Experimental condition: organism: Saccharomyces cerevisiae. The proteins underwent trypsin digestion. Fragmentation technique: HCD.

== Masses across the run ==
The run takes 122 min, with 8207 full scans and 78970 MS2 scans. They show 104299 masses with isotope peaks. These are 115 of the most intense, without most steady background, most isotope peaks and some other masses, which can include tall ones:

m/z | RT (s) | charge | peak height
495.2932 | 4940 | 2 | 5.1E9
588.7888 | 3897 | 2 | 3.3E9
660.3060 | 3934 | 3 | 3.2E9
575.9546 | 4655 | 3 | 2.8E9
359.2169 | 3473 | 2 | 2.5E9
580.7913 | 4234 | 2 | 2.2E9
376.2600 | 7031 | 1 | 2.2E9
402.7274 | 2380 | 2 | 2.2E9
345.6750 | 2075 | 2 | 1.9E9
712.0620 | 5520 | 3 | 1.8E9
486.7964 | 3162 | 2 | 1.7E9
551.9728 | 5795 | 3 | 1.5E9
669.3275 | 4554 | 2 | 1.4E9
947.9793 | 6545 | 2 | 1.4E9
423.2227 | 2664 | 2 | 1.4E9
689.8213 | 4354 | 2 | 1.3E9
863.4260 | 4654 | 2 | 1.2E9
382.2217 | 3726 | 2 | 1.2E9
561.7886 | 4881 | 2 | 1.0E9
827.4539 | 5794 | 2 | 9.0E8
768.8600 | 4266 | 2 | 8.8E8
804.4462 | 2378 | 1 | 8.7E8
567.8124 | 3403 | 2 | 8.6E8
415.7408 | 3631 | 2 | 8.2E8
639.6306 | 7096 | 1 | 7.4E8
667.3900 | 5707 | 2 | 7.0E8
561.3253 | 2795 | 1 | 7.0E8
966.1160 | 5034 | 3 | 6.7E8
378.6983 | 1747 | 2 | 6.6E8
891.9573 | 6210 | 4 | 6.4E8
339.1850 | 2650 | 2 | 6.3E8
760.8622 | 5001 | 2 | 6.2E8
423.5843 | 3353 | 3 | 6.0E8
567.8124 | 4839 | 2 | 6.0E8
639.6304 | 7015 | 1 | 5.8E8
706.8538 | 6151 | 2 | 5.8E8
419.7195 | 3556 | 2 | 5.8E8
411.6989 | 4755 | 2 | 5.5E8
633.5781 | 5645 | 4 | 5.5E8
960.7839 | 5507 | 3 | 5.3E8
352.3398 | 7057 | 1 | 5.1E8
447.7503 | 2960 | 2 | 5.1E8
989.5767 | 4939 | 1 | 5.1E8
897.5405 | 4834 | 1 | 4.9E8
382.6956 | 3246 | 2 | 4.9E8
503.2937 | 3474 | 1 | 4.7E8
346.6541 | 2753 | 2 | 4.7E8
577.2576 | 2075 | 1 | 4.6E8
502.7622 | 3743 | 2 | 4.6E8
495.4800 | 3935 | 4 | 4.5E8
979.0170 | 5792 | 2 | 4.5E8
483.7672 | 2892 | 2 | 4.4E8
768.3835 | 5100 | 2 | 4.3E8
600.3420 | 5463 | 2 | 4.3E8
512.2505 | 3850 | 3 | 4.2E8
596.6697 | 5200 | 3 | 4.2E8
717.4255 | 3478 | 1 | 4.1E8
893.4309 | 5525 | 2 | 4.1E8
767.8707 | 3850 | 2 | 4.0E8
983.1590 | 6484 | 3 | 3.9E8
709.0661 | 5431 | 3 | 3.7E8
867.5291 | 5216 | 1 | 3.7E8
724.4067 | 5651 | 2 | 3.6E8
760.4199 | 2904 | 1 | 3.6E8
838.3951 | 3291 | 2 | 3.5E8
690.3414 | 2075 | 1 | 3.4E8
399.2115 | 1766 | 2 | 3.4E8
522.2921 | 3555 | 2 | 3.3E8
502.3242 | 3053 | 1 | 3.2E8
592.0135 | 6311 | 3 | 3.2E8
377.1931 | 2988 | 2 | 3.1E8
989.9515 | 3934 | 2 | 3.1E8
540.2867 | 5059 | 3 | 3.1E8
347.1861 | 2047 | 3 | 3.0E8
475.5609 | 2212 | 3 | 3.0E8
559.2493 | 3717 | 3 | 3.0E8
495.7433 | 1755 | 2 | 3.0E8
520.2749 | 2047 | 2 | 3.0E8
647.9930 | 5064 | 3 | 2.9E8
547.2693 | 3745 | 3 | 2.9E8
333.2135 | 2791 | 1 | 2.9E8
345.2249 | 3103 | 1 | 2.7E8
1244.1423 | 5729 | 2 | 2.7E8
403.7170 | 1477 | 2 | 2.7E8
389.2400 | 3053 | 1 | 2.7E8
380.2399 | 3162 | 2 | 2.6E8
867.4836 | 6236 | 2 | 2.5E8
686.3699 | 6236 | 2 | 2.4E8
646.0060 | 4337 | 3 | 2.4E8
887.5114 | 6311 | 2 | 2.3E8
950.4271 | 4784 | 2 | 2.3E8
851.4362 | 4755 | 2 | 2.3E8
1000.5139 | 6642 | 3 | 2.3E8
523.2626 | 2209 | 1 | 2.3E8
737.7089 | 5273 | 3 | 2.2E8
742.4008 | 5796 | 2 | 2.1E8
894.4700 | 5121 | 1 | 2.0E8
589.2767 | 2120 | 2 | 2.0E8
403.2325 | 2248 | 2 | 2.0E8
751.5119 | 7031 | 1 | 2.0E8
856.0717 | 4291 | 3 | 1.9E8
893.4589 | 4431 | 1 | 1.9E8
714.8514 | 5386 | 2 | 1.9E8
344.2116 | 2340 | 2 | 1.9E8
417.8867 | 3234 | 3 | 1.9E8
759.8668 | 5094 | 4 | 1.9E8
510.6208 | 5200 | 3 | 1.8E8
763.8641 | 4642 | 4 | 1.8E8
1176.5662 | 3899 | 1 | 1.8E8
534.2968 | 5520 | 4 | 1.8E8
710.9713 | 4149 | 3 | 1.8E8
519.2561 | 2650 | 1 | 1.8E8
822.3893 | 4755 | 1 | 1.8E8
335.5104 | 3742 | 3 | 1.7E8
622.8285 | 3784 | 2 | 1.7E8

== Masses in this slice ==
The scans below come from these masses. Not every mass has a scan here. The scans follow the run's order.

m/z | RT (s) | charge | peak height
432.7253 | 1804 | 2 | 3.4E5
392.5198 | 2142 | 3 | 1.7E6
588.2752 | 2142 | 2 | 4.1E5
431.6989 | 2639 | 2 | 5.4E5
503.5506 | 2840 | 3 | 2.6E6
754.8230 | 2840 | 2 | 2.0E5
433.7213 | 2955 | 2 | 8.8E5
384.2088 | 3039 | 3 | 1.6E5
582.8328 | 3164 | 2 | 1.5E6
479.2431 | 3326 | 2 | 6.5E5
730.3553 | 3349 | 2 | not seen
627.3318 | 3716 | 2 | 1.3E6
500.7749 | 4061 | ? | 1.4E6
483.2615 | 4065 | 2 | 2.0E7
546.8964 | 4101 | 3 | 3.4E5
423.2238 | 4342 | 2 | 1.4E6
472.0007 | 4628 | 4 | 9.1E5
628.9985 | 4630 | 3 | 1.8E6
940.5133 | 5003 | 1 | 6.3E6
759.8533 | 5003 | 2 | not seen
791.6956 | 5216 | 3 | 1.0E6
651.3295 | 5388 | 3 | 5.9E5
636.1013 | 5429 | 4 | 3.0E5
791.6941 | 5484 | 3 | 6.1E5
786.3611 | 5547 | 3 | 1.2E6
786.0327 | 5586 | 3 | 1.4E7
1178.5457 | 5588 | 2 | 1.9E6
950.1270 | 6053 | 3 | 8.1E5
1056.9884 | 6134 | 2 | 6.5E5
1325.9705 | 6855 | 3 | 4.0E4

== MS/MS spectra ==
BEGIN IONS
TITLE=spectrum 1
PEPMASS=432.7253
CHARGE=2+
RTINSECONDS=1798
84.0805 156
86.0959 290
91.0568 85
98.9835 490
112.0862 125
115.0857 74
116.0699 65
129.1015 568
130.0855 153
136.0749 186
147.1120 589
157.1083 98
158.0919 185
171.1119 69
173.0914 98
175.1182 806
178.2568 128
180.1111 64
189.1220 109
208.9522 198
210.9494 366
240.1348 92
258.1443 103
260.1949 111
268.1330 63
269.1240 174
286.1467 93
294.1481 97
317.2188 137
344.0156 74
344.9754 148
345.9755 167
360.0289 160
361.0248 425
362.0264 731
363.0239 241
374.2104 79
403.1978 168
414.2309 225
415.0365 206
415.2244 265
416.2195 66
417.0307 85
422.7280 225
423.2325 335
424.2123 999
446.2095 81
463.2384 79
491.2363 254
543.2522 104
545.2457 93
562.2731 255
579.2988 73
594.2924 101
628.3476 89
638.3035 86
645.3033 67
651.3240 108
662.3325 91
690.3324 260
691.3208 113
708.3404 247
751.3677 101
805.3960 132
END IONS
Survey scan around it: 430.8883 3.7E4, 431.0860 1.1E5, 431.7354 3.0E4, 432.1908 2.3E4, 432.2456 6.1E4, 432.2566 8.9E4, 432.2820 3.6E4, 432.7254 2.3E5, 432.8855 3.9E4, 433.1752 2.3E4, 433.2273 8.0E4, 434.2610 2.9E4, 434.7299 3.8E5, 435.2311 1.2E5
Matched peaks: 112.0862 = R-NH3 immonium; 136.0749 = Y immonium; 157.1083 = y1-H2O+; 158.0919 = y1-NH3+; 175.1182 = y1+; 286.1467 = y2-NH3+; 374.2104 = y3+; 424.2123 = parent-NH3++; 463.2384 = a4+; 491.2363 = b4+; 545.2457 = b5-NH3+; 562.2731 = b5+; 651.3240 = y5+; 662.3325 = a6+; 690.3324 = b6+; 691.3208 = y6-NH3+; 708.3404 = y6+
Best hit: RGNYAQR (0.98)

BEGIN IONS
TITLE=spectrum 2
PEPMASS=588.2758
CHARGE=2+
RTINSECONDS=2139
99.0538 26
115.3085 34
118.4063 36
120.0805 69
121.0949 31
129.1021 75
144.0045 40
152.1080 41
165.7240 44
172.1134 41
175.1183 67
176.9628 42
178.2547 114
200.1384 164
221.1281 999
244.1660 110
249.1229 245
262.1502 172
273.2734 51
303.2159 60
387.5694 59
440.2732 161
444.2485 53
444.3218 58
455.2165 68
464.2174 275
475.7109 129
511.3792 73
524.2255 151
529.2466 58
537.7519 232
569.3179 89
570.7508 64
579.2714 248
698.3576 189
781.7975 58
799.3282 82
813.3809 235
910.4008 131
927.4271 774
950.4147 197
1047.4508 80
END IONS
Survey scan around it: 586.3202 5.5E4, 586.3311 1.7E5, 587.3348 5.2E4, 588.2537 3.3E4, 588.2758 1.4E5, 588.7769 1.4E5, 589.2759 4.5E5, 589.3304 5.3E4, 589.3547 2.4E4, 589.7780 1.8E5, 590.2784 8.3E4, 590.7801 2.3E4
Matched peaks: 120.0805 = F immonium; 129.1021 = y1-H2O+; 221.1281 = a2+; 249.1229 = b2+; 303.2159 = y2+; 440.2732 = y3+; 455.2165 = y7-H2O++; 464.2174 = y7++; 537.7519 = y8++; 569.3179 = y4+; 579.2714 = parent-H2O++; 698.3576 = y5+; 813.3809 = y6+; 910.4008 = y7-NH3+; 927.4271 = y7+
Best hit: TFNDEEHRK (0.99)

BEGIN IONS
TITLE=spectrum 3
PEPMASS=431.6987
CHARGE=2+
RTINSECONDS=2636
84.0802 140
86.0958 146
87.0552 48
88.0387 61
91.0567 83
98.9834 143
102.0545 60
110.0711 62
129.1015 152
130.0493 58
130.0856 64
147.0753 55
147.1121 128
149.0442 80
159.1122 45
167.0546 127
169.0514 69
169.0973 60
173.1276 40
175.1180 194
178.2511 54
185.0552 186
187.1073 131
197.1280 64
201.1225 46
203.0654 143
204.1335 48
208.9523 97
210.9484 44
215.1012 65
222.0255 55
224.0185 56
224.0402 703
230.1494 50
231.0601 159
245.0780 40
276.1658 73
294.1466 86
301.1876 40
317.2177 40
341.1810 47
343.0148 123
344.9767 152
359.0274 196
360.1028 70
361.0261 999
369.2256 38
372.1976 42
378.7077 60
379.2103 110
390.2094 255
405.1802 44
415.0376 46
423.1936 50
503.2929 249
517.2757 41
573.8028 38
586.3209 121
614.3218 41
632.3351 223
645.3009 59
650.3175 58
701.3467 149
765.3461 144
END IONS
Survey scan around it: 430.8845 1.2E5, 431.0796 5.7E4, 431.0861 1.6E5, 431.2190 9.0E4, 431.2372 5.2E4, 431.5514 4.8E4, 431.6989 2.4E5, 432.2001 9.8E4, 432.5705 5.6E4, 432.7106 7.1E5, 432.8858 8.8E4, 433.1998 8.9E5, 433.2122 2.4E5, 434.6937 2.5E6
Matched peaks: 86.0958 = L/I immonium; 87.0552 = N immonium; 88.0387 = a1+; 102.0545 = E immonium; 175.1180 = y1+; 203.0654 = a2+; 231.0601 = b2+; 276.1658 = y2+; 360.1028 = b3+; 372.1976 = y3-H2O+; 390.2094 = y3+; 503.2929 = y4+; 614.3218 = y5-H2O+; 632.3351 = y5+
Best hit: DDEINTR (0.98)

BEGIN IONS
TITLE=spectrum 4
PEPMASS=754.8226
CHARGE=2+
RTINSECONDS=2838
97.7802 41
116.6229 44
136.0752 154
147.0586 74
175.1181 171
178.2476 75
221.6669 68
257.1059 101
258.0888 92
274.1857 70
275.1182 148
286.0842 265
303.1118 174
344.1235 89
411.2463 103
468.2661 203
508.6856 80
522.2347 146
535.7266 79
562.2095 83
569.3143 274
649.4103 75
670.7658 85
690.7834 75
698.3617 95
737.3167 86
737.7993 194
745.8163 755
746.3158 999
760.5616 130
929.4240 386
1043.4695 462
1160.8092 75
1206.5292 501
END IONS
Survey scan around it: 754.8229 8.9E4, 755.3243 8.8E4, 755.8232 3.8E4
Matched peaks: 136.0752 = Y immonium; 175.1181 = y1+; 274.1857 = y2+; 275.1182 = a2+; 286.0842 = b2-NH3+; 303.1118 = b2+; 411.2463 = y3+; 468.2661 = y4+; 522.2347 = y9++; 562.2095 = b4-H2O+; 569.3143 = y5+; 690.7834 = y11++; 698.3617 = y6+; 745.8163 = parent-H2O++; 746.3158 = parent-NH3++; 929.4240 = y8+; 1043.4695 = y9+; 1206.5292 = y10+
Best hit: QC[+71.0371]YNC[+71.0371]GETGHVR (0.90)

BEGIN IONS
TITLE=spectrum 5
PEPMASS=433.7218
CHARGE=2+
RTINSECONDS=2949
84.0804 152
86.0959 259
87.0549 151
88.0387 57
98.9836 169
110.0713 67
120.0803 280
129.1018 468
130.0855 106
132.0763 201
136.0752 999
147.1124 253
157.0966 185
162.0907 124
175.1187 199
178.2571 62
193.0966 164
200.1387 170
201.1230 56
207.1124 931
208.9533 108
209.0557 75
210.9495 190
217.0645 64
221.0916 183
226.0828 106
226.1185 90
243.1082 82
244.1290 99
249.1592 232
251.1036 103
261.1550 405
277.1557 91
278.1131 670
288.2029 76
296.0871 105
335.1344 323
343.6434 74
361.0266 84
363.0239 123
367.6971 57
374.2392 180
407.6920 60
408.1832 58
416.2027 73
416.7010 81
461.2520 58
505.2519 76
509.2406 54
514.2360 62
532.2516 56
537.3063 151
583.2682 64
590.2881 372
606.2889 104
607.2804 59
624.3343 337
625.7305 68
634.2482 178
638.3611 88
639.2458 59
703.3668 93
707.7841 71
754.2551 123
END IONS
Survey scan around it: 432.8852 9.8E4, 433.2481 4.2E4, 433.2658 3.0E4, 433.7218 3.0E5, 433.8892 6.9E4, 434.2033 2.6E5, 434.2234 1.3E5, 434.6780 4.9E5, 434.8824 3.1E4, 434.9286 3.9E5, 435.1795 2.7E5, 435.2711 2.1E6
Matched peaks: 84.0804 = K-NH3 immonium; 86.0959 = L/I immonium; 87.0549 = a1+; 129.1018 = y1-H2O+; 130.0855 = y1-NH3+; 136.0752 = Y immonium; 147.1124 = y1+; 226.0828 = b2-NH3+; 243.1082 = b2+; 244.1290 = y2-NH3+; 261.1550 = y2+; 367.6971 = y6-H2O++; 374.2392 = y3+; 537.3063 = y4+; 606.2889 = b5+; 624.3343 = y5+
Best hit: NQSYLNK (0.98)

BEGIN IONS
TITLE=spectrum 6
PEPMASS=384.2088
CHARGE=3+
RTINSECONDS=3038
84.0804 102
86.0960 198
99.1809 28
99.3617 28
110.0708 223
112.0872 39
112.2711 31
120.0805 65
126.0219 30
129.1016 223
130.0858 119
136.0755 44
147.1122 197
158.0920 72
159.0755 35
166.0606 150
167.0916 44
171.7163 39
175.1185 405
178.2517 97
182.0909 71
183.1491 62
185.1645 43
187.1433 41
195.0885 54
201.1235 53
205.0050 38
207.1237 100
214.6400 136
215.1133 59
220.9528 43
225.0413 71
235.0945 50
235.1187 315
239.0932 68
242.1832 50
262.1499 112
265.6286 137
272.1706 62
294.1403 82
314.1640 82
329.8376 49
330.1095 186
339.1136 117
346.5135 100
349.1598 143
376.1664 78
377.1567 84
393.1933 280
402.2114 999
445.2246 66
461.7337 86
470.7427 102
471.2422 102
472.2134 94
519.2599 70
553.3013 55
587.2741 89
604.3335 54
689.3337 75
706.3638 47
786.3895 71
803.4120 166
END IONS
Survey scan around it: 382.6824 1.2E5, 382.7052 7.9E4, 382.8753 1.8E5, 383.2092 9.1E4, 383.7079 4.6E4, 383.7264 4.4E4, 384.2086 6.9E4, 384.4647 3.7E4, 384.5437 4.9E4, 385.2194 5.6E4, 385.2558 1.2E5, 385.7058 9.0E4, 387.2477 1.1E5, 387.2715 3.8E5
Matched peaks: 86.0960 = L/I immonium; 110.0708 = H immonium; 112.0872 = R-NH3 immonium; 136.0755 = Y immonium; 158.0920 = y1-NH3+; 175.1185 = y1+; 183.1491 = a2+; 207.1237 = int PH-CO; 214.6400 = y3++; 235.1187 = int PH; 272.1706 = y2+; 314.1640 = y7+++; 346.5135 = y8+++; 402.2114 = y6++; 461.7337 = y7-H2O++; 470.7427 = y7++; 471.2422 = y7++ isotope; 519.2599 = y8++; 689.3337 = y5-NH3+; 706.3638 = y5+; 786.3895 = y6-NH3+; 803.4120 = y6+
Best hit: LPHPYDRPR (0.99)

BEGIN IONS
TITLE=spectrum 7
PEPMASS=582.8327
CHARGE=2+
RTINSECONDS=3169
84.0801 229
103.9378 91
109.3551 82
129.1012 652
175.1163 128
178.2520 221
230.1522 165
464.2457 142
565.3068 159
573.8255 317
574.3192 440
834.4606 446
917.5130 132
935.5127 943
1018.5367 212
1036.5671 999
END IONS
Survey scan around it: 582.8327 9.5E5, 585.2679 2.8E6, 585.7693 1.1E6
Matched peaks: 84.0801 = K-NH3 immonium; 175.1163 = y1+; 230.1522 = b2+; 464.2457 = y4+; 573.8255 = parent-H2O++; 574.3192 = parent-NH3++; 834.4606 = y8+; 917.5130 = y9-H2O+; 935.5127 = y9+; 1018.5367 = y10-H2O+; 1036.5671 = y10+
Best hit: KTTGSLITSTR (0.99)

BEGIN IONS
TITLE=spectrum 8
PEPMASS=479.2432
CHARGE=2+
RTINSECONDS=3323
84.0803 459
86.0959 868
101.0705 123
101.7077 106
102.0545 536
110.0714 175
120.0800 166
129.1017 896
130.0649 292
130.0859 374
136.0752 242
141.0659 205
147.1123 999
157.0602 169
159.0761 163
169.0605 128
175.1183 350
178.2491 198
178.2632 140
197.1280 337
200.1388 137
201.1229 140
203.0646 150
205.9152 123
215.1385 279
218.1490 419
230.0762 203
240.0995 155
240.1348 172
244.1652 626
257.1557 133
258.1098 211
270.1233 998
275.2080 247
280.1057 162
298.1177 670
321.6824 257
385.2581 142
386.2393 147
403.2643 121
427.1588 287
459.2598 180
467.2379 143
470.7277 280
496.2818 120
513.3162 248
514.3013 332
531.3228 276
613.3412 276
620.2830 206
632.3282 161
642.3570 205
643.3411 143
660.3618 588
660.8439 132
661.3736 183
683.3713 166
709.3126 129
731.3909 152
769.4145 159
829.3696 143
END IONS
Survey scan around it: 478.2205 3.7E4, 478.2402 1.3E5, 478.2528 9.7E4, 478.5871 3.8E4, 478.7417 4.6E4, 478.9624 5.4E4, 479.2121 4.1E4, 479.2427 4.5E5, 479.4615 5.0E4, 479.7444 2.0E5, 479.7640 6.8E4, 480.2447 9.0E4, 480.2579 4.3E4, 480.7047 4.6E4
Matched peaks: 84.0803 = K-NH3 immonium; 101.0705 = Q immonium; 102.0545 = E immonium; 129.1017 = y1-H2O+; 130.0859 = y1-NH3+; 147.1123 = y1+; 270.1233 = a2+; 275.2080 = y2+; 280.1057 = b2-H2O+; 298.1177 = b2+; 321.6824 = y5-H2O++; 386.2393 = y3-NH3+; 403.2643 = y3+; 427.1588 = b3+; 470.7277 = parent-NH3++; 513.3162 = y4-H2O+; 514.3013 = y4-NH3+; 531.3228 = y4+; 642.3570 = y5-H2O+; 643.3411 = y5-NH3+; 660.3618 = y5+
Best hit: (pyro)-QWEQQKK (0.99)

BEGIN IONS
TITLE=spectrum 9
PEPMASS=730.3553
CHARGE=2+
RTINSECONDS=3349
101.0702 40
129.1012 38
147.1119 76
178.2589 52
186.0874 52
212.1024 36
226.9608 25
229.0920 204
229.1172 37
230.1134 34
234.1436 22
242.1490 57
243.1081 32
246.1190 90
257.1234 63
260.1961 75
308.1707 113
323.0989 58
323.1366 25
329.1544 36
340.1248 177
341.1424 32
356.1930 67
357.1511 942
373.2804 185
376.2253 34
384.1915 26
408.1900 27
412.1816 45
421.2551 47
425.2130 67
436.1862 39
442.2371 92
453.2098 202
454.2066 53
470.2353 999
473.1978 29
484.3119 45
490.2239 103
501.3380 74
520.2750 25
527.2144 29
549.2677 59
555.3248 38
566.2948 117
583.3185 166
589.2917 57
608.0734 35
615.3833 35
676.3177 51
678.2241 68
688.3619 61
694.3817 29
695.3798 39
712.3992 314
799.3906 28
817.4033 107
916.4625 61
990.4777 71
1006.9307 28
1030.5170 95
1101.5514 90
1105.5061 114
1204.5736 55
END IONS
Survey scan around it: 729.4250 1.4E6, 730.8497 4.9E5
Matched peaks: 101.0702 = a2+; 129.1012 = y1-H2O+; 147.1119 = y1+; 212.1024 = b3-H2O+; 230.1134 = b3+; 341.1424 = b4-H2O+; 412.1816 = b5-H2O+; 473.1978 = y4-NH3+; 490.2239 = y4+; 527.2144 = b6-NH3+; 589.2917 = y5+; 688.3619 = y6+; 799.3906 = y7-H2O+; 817.4033 = y7+; 916.4625 = y8+; 1030.5170 = y9+; 1101.5514 = y10+
Best hit: AGTEANVEVVNNDK (0.90)

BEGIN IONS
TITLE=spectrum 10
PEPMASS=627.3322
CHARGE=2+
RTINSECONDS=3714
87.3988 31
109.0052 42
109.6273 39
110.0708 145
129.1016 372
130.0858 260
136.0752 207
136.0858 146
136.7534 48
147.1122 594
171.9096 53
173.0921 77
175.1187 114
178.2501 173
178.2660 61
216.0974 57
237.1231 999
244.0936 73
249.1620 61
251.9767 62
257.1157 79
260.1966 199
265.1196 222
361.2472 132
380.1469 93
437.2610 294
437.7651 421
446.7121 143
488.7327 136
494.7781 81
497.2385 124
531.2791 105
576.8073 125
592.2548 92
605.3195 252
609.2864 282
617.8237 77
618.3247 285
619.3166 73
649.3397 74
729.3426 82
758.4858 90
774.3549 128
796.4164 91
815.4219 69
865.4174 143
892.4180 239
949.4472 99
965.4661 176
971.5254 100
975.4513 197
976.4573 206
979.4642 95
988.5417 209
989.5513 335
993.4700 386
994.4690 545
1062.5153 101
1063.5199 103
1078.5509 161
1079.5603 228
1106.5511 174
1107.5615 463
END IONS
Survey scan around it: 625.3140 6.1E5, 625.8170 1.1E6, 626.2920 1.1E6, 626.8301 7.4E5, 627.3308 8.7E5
Matched peaks: 129.1016 = y1-H2O+; 130.0858 = y1-NH3+; 136.0752 = Y immonium; 147.1122 = y1+; 237.1231 = a2+; 260.1966 = y2+; 265.1196 = b2+; 361.2472 = y3+; 380.1469 = b3+; 437.2610 = y7++; 437.7651 = y7++ isotope; 446.7121 = b7++; 494.7781 = y8++; 497.2385 = b8++; 617.8237 = parent-H2O++; 618.3247 = parent-NH3++; 758.4858 = y6+; 892.4180 = b7+; 965.4661 = a8+; 971.5254 = y8-NH3+; 975.4513 = b8-H2O+; 976.4573 = b8-H2O+ isotope; 988.5417 = y8+; 989.5513 = y8+ isotope; 993.4700 = b8+; 994.4690 = b8+ isotope; 1078.5509 = a9+; 1079.5603 = a9+ isotope; 1106.5511 = b9+; 1107.5615 = b9+ isotope
Best hit: TYDDRLQTIK with an M+1 precursor (0.99)

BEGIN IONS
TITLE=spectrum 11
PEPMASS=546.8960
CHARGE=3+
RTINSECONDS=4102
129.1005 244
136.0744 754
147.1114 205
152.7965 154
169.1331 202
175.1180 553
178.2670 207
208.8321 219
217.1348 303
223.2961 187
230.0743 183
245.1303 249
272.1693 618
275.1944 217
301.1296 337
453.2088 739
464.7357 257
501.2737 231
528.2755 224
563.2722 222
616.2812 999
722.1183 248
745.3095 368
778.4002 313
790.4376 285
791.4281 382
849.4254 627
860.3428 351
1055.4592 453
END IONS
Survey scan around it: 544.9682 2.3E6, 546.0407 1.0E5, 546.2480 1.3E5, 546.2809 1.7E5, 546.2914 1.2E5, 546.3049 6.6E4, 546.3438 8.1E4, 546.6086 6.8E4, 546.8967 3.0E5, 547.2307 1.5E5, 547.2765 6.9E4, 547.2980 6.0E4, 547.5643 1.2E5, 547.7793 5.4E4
Matched peaks: 136.0744 = Y immonium; 175.1180 = y1+; 453.2088 = y3+; 563.2722 = b4+; 616.2812 = y4+; 745.3095 = y5+; 860.3428 = y6+
Best hit: M(ox)KTWDTDEYYDR (0.99)

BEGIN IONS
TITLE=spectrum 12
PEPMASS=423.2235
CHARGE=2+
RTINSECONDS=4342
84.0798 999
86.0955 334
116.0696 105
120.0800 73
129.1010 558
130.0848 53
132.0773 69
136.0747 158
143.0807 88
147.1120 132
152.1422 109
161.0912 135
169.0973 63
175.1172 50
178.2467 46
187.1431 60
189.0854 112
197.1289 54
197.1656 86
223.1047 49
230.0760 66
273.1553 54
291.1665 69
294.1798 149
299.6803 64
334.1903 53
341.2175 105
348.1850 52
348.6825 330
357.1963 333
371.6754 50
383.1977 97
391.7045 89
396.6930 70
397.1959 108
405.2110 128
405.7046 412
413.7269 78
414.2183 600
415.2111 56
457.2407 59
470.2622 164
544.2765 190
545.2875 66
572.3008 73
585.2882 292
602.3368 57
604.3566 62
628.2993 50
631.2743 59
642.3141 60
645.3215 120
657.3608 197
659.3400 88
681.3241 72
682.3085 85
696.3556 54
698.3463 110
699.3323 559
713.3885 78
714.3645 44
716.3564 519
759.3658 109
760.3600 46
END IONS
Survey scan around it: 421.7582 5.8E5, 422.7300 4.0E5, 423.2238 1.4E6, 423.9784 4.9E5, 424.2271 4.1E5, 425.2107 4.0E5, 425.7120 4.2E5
Matched peaks: 84.0798 = K-NH3 immonium; 86.0955 = L/I immonium; 120.0800 = F immonium; 129.1010 = y1-H2O+; 130.0848 = y1-NH3+; 136.0747 = Y immonium; 147.1120 = y1+; 161.0912 = a2+; 189.0854 = b2+; 294.1798 = y2+; 414.2183 = parent-H2O++; 457.2407 = y3+; 544.2765 = y4+; 657.3608 = y5+; 681.3241 = b6-H2O+; 699.3323 = b6+
Best hit: STISYFK (0.95)

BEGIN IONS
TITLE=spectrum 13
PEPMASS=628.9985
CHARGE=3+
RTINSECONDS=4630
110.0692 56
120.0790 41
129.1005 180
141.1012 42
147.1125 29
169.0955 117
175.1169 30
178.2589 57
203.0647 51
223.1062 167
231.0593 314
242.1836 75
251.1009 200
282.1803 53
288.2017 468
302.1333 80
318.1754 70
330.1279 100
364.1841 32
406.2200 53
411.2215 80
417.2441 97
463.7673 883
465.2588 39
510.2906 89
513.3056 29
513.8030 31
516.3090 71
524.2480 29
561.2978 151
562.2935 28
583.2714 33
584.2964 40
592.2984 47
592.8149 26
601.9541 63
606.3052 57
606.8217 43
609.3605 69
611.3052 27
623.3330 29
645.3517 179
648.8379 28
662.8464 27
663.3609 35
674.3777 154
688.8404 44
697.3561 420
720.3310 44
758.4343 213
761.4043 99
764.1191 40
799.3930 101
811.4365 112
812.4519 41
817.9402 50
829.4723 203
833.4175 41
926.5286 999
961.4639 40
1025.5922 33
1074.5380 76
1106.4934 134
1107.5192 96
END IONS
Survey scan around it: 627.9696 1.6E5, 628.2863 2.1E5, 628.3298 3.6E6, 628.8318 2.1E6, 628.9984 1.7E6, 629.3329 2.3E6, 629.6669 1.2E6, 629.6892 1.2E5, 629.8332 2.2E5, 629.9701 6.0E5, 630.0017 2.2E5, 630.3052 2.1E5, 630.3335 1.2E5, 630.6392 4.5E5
Matched peaks: 110.0692 = H immonium; 175.1169 = y1+; 223.1062 = a2+; 251.1009 = b2+; 288.2017 = y2+; 364.1841 = b3+; 406.2200 = y7++; 561.2978 = y5+; 583.2714 = int PEENL; 606.3052 = b10++; 623.3330 = parent-NH3+++; 648.8379 = y11++; 662.8464 = b11++; 674.3777 = y6+; 688.8404 = y12-NH3++; 697.3561 = y12++; 720.3310 = int PEENLH; 761.4043 = y13++; 799.3930 = b14++; 811.4365 = y7+; 817.9402 = y14++; 961.4639 = b8+; 1074.5380 = b9+
Best hit: SYLKPEENLHLGTDLR (0.99)

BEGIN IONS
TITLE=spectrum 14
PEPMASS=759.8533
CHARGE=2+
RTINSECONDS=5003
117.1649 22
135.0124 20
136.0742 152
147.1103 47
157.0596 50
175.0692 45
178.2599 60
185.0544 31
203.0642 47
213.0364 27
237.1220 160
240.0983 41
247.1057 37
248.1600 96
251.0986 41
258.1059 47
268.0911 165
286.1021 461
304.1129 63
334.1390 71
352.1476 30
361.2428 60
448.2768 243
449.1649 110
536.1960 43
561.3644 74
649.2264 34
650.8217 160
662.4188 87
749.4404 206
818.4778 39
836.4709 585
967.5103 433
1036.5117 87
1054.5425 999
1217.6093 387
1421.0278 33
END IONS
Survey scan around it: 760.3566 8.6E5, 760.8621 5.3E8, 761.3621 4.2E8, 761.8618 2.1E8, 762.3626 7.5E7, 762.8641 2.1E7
Matched peaks: 136.0742 = Y immonium; 147.1103 = y1+; 175.0692 = a2+; 185.0544 = b2-H2O+; 203.0642 = b2+; 247.1057 = int T(-h2o)Y; 248.1600 = y2+; 258.1059 = a3+; 268.0911 = b3-H2O+; 286.1021 = b3+; 334.1390 = int ST(-h2o)Y; 361.2428 = y3+; 448.2768 = y4+; 449.1649 = b4+; 536.1960 = b5+; 561.3644 = y5+; 749.4404 = y7+; 836.4709 = y8+
Best hit: DST(-h2o)YSM(ox)SSTLSLTK (0.55); DSTYS(-h2o)M(ox)SSTLSLTK (0.25); DS(-h2o)TYSM(ox)SSTLSLTK (0.05)
Too few site-determining ions to place the modification firmly.

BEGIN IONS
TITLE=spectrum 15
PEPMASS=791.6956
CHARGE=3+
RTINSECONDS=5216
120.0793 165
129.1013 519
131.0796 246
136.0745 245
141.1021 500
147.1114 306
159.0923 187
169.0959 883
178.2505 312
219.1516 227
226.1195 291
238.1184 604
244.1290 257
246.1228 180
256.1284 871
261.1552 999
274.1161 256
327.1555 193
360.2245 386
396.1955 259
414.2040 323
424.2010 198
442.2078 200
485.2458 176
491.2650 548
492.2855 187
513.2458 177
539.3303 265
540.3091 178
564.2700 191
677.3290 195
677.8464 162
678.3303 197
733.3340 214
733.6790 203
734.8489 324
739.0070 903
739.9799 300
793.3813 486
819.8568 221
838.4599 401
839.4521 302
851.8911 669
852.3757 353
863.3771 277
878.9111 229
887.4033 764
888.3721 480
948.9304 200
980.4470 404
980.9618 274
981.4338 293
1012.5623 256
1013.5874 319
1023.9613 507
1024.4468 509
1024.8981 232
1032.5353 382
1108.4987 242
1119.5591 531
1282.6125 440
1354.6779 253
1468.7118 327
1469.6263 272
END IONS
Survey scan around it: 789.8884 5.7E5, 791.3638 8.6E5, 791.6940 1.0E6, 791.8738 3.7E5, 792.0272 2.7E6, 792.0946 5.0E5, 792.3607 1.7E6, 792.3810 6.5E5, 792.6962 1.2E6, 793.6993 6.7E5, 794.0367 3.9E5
Matched peaks: 120.0793 = F immonium; 129.1013 = y1-H2O+; 131.0796 = y2++; 136.0745 = Y immonium; 141.1021 = int PA-CO; 147.1114 = y1+; 159.0923 = W immonium; 169.0959 = int PA; 238.1184 = b3-H2O+; 244.1290 = y2-NH3+; 256.1284 = b3+; 261.1552 = y2+; 360.2245 = y3+; 396.1955 = b5-H2O+; 414.2040 = b5+; 442.2078 = int PASW; 491.2650 = y4+; 513.2458 = int PASWA; 677.3290 = y12++; 734.8489 = y13++; 739.0070 = y20+++; 838.4599 = y7+; 851.8911 = y15++; 887.4033 = y16++; 980.4470 = y17++; 1023.9613 = y18++; 1032.5353 = y9+; 1119.5591 = y10+; 1282.6125 = y11+; 1468.7118 = y13+
Best hit: GTPASWASM(ox)N(deam)AYSGHSFIMVNK (0.98)

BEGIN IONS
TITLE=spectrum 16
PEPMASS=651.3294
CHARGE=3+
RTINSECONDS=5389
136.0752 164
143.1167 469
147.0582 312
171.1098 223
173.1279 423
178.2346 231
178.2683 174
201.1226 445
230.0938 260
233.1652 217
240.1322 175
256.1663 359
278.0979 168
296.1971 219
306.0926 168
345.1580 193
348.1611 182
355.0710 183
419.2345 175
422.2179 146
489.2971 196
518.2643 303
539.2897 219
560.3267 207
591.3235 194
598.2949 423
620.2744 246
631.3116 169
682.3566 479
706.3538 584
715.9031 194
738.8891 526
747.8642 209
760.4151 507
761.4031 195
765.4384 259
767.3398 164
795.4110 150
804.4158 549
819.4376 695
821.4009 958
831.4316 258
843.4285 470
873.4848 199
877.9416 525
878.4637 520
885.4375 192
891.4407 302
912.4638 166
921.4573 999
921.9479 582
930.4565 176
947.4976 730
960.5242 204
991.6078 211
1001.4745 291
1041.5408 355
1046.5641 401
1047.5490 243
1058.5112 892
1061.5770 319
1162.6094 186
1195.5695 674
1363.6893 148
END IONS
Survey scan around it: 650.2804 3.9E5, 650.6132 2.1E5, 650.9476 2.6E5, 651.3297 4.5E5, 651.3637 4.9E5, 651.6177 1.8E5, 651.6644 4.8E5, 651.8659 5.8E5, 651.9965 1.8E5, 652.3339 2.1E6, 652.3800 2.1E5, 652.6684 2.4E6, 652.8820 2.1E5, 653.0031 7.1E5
Matched peaks: 143.1167 = a2+; 171.1098 = b2+; 345.1580 = b3+; 489.2971 = y3+; 560.3267 = y4+; 682.3566 = y12++; 738.8891 = y13++; 760.4151 = y6+; 795.4110 = y14-H2O++; 804.4158 = y14++; 873.4848 = y7+; 891.4407 = y15++; 960.5242 = y8+; 1061.5770 = y9+; 1162.6094 = y10+; 1363.6893 = y12+
Best hit: AVC[+71.0371]MLSNTTSIAEAWKR (0.90)

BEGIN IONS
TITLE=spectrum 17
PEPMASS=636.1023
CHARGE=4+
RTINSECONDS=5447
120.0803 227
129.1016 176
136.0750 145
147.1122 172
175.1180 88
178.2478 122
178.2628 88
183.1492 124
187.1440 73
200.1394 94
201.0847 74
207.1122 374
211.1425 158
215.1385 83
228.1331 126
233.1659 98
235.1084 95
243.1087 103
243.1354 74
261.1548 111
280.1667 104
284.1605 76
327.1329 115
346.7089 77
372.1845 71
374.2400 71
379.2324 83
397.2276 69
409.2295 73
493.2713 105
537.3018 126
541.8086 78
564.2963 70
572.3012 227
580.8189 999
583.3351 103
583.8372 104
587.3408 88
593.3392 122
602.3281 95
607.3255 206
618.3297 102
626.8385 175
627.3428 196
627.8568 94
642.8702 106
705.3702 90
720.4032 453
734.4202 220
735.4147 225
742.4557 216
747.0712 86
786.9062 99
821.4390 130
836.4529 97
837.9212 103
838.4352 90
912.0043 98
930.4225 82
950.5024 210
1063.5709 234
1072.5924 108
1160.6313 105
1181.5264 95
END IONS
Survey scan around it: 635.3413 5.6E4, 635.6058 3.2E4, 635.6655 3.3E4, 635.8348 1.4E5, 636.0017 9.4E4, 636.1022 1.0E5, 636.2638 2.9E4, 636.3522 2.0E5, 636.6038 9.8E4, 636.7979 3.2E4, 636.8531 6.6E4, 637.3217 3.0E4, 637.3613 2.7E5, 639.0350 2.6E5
Matched peaks: 129.1016 = y1-H2O+; 147.1122 = y1+; 200.1394 = a2+; 228.1331 = b2+; 261.1548 = y2+; 374.2400 = y3+; 409.2295 = b7++; 493.2713 = y8++; 593.3392 = y10++; 607.3255 = b5+; 642.8702 = y11++; 720.4032 = b6+; 735.4147 = y6+; 1072.5924 = y9+
Best hit: NIIHELPPTNQVLSLHTM(ox)LLNK (0.99)

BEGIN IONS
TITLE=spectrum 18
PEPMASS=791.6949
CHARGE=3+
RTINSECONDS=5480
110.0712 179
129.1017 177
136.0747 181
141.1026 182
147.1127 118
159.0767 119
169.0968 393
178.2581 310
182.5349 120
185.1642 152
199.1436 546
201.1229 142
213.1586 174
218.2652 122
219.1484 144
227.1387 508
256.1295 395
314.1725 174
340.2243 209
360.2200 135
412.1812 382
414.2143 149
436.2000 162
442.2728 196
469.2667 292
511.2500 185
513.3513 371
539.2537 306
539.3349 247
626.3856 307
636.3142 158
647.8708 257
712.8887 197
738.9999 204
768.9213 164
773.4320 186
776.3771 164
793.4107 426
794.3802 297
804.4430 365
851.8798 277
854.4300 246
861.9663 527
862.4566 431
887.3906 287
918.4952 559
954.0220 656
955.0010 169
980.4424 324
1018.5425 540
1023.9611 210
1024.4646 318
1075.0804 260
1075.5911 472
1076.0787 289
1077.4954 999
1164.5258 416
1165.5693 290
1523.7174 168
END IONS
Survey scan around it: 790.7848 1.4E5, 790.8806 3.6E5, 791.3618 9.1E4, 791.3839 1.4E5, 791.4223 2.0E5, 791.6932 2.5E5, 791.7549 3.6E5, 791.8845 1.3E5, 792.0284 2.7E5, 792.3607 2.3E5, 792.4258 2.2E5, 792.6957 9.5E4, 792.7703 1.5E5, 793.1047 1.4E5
The same precursor as scan 15, but 4 min later. A modification may sit on another residue here, which would move the fragments between the two sites. Shared peaks include scan 15's b3+, y1+, y3+, y15++, y16++, y17++, y18++ and y20+++.
Matched peaks: 110.0712 = H immonium; 129.1017 = y1-H2O+; 136.0747 = Y immonium; 147.1127 = y1+; 159.0767 = b2+; 256.1295 = b3+; 360.2200 = y3+; 738.9999 = y20+++; 851.8798 = y15++; 854.4300 = y7+; 887.3906 = y16++; 980.4424 = y17++; 1023.9611 = y18++; 1024.4646 = y18++ isotope
Best hit: GTPASWASMN(deam)AYSGHSFIM(ox)VNK (0.70); GTPASWASM(ox)N(deam)AYSGHSFIMVNK (0.05)
Too few site-determining ions to place the modification firmly.

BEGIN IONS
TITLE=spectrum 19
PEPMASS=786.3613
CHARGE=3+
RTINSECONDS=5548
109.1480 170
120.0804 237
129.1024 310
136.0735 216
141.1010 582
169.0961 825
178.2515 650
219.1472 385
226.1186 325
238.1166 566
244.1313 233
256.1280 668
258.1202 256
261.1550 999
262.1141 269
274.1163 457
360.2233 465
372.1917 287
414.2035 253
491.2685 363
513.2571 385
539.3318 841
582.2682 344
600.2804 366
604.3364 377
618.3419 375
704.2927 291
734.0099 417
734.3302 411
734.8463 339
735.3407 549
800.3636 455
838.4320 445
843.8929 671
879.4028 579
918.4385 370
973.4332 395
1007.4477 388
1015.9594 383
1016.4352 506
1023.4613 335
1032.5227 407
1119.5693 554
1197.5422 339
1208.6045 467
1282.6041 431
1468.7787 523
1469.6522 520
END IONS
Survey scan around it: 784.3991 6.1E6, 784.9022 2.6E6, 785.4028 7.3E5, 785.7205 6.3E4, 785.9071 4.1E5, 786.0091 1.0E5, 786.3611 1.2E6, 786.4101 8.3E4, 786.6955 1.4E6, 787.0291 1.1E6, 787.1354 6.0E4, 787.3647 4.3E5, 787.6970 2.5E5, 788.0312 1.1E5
Relative to scan 15, this peptide measures about 16.00 Da lighter. The peaks in common include scan 15's b5+, y2+, y3+, y4+, y9+, y10+, y11+ and y13++. Moved by the same mass, divided by the ion's charge: that scan's y15++ to 843.8929, y16++ to 879.4028, y18++ to 1015.9594.
Matched peaks: 120.0804 = F immonium; 129.1024 = y1-H2O+; 136.0735 = Y immonium; 141.1010 = int PA-CO; 169.0961 = int PA; 238.1166 = b3-H2O+; 244.1313 = y2-NH3+; 256.1280 = b3+; 261.1550 = y2+; 274.1163 = int SW; 360.2233 = y3+; 414.2035 = b5+; 491.2685 = y4+; 582.2682 = b6-H2O+; 600.2804 = b6+; 734.8463 = y13++; 800.3636 = y14++; 843.8929 = y15++; 879.4028 = y16++; 1007.4477 = y18-NH3++; 1015.9594 = y18++; 1032.5227 = y9+; 1119.5693 = y10+; 1282.6041 = y11+
Best hit: GTPASWASMN(deam)AYSGHSFIMVNK (0.95)

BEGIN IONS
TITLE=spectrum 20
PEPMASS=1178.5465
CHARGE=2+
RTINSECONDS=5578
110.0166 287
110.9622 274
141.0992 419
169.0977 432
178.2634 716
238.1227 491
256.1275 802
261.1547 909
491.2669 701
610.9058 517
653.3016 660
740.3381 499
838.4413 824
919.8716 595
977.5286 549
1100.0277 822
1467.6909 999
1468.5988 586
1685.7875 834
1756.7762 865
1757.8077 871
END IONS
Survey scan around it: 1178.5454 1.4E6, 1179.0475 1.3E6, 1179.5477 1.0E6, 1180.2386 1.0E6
Compared with scan 19, the neutral mass is about 0.98 Da lighter. The peaks in common include that scan's b3+, y2+ and y4+.
Matched peaks: 169.0977 = int PA; 238.1227 = b3-H2O+; 256.1275 = b3+; 261.1547 = y2+; 491.2669 = y4+; 653.3016 = b7-H2O+; 740.3381 = b8-H2O+; 838.4413 = y7+; 1467.6909 = y13+; 1685.7875 = y15+; 1756.7762 = y16+
Best hit: GTPASWASMNAYSGHSFIMVNK (0.90)

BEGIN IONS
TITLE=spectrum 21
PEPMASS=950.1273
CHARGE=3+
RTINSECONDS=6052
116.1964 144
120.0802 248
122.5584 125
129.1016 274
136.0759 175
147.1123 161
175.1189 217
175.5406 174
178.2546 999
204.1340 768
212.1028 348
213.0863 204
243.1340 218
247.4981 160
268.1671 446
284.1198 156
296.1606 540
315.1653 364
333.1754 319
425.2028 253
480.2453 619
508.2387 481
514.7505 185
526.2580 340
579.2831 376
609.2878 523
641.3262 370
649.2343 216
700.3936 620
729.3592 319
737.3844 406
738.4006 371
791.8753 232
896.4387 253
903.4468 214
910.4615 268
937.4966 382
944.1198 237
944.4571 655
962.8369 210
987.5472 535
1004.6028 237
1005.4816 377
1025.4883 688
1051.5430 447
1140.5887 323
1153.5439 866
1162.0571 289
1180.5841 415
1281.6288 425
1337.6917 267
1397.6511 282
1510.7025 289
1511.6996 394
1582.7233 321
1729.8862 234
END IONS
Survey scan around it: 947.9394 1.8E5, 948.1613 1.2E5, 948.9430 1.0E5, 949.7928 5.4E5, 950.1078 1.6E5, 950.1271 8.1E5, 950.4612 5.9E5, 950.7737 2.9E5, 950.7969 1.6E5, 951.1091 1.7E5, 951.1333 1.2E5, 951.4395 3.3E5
Matched peaks: nothing assigned
Best hit: no confident match

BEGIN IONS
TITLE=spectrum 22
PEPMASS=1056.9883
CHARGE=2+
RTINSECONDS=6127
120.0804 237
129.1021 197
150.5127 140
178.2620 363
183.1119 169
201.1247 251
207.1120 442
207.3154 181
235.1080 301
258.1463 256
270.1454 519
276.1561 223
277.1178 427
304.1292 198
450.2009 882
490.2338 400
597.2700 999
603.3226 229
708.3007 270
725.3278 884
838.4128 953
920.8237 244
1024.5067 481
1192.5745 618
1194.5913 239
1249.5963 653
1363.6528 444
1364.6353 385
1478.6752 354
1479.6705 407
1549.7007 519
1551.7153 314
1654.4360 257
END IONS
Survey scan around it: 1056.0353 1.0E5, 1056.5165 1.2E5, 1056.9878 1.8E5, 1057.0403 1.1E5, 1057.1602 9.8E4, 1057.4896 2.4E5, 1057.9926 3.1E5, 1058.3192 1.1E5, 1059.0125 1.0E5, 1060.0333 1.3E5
Matched peaks: 120.0804 = F immonium; 129.1021 = y1-H2O+; 183.1119 = b2-H2O+; 201.1247 = b2+; 207.1120 = int SF-CO; 235.1080 = int SF; 258.1463 = y2-H2O+; 270.1454 = b3-H2O+; 276.1561 = y2+; 277.1178 = int FE; 450.2009 = y3+; 597.2700 = y4+; 708.3007 = y5-NH3+; 725.3278 = y5+; 838.4128 = y6+; 1024.5067 = y7+; 1192.5745 = y9+; 1249.5963 = y10+; 1363.6528 = y11+; 1478.6752 = y12+; 1479.6705 = y12+ isotope; 1549.7007 = y13+
Best hit: ISSFEADNGPAWLQFC[+71.0371]EK (0.90)

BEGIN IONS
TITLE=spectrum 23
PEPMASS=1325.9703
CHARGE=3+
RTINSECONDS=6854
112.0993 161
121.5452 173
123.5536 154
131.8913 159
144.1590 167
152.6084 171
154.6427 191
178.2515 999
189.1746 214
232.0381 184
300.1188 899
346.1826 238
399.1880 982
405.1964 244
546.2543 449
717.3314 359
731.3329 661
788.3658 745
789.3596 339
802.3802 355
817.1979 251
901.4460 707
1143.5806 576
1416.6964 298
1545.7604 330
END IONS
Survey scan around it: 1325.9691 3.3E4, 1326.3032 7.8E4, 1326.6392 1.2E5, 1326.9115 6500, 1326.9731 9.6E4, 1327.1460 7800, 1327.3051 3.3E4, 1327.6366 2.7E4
Matched peaks: 300.1188 = b3+; 346.1826 = y3+; 399.1880 = b4+; 546.2543 = b5+; 717.3314 = y6+; 731.3329 = b7+; 788.3658 = y7+; 802.3802 = b8+; 901.4460 = y8+; 1143.5806 = y10+; 1416.6964 = y13+; 1545.7604 = y14+
Best hit: [+42.0106]-AEGVFQGAIGIDLGTTYSC[+71.0371]VATYESSVEIIANEQGNR (0.90)

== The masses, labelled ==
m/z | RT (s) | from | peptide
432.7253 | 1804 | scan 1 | RGNYAQR
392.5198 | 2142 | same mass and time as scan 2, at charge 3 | TFNDEEHRK
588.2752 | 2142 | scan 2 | TFNDEEHRK
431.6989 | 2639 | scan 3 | DDEINTR
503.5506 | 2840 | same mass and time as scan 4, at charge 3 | QC[+71.0371]YNC[+71.0371]GETGHVR
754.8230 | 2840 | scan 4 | QC[+71.0371]YNC[+71.0371]GETGHVR
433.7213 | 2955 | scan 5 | NQSYLNK
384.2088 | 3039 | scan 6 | LPHPYDRPR
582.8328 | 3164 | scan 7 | KTTGSLITSTR
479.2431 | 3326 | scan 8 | (pyro)-QWEQQKK
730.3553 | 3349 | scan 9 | AGTEANVEVVNNDK
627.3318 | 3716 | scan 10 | TYDDRLQTIK with an M+1 precursor
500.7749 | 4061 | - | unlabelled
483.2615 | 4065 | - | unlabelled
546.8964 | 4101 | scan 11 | M(ox)KTWDTDEYYDR
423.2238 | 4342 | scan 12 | STISYFK
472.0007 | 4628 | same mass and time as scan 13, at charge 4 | SYLKPEENLHLGTDLR
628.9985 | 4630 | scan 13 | SYLKPEENLHLGTDLR
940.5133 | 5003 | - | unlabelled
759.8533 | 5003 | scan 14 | DST(-h2o)YSM(ox)SSTLSLTK (site uncertain)
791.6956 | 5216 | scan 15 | GTPASWASM(ox)N(deam)AYSGHSFIMVNK
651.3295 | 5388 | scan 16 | AVC[+71.0371]MLSNTTSIAEAWKR
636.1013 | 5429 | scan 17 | NIIHELPPTNQVLSLHTM(ox)LLNK
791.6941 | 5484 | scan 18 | GTPASWASMN(deam)AYSGHSFIM(ox)VNK (uncertain)
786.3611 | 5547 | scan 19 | GTPASWASMN(deam)AYSGHSFIMVNK
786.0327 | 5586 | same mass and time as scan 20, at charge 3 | GTPASWASMNAYSGHSFIMVNK
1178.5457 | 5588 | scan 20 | GTPASWASMNAYSGHSFIMVNK
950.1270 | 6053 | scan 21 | unlabelled
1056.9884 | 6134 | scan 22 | ISSFEADNGPAWLQFC[+71.0371]EK
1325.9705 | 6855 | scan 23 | [+42.0106]-AEGVFQGAIGIDLGTTYSC[+71.0371]VATYESSVEIIANEQGNR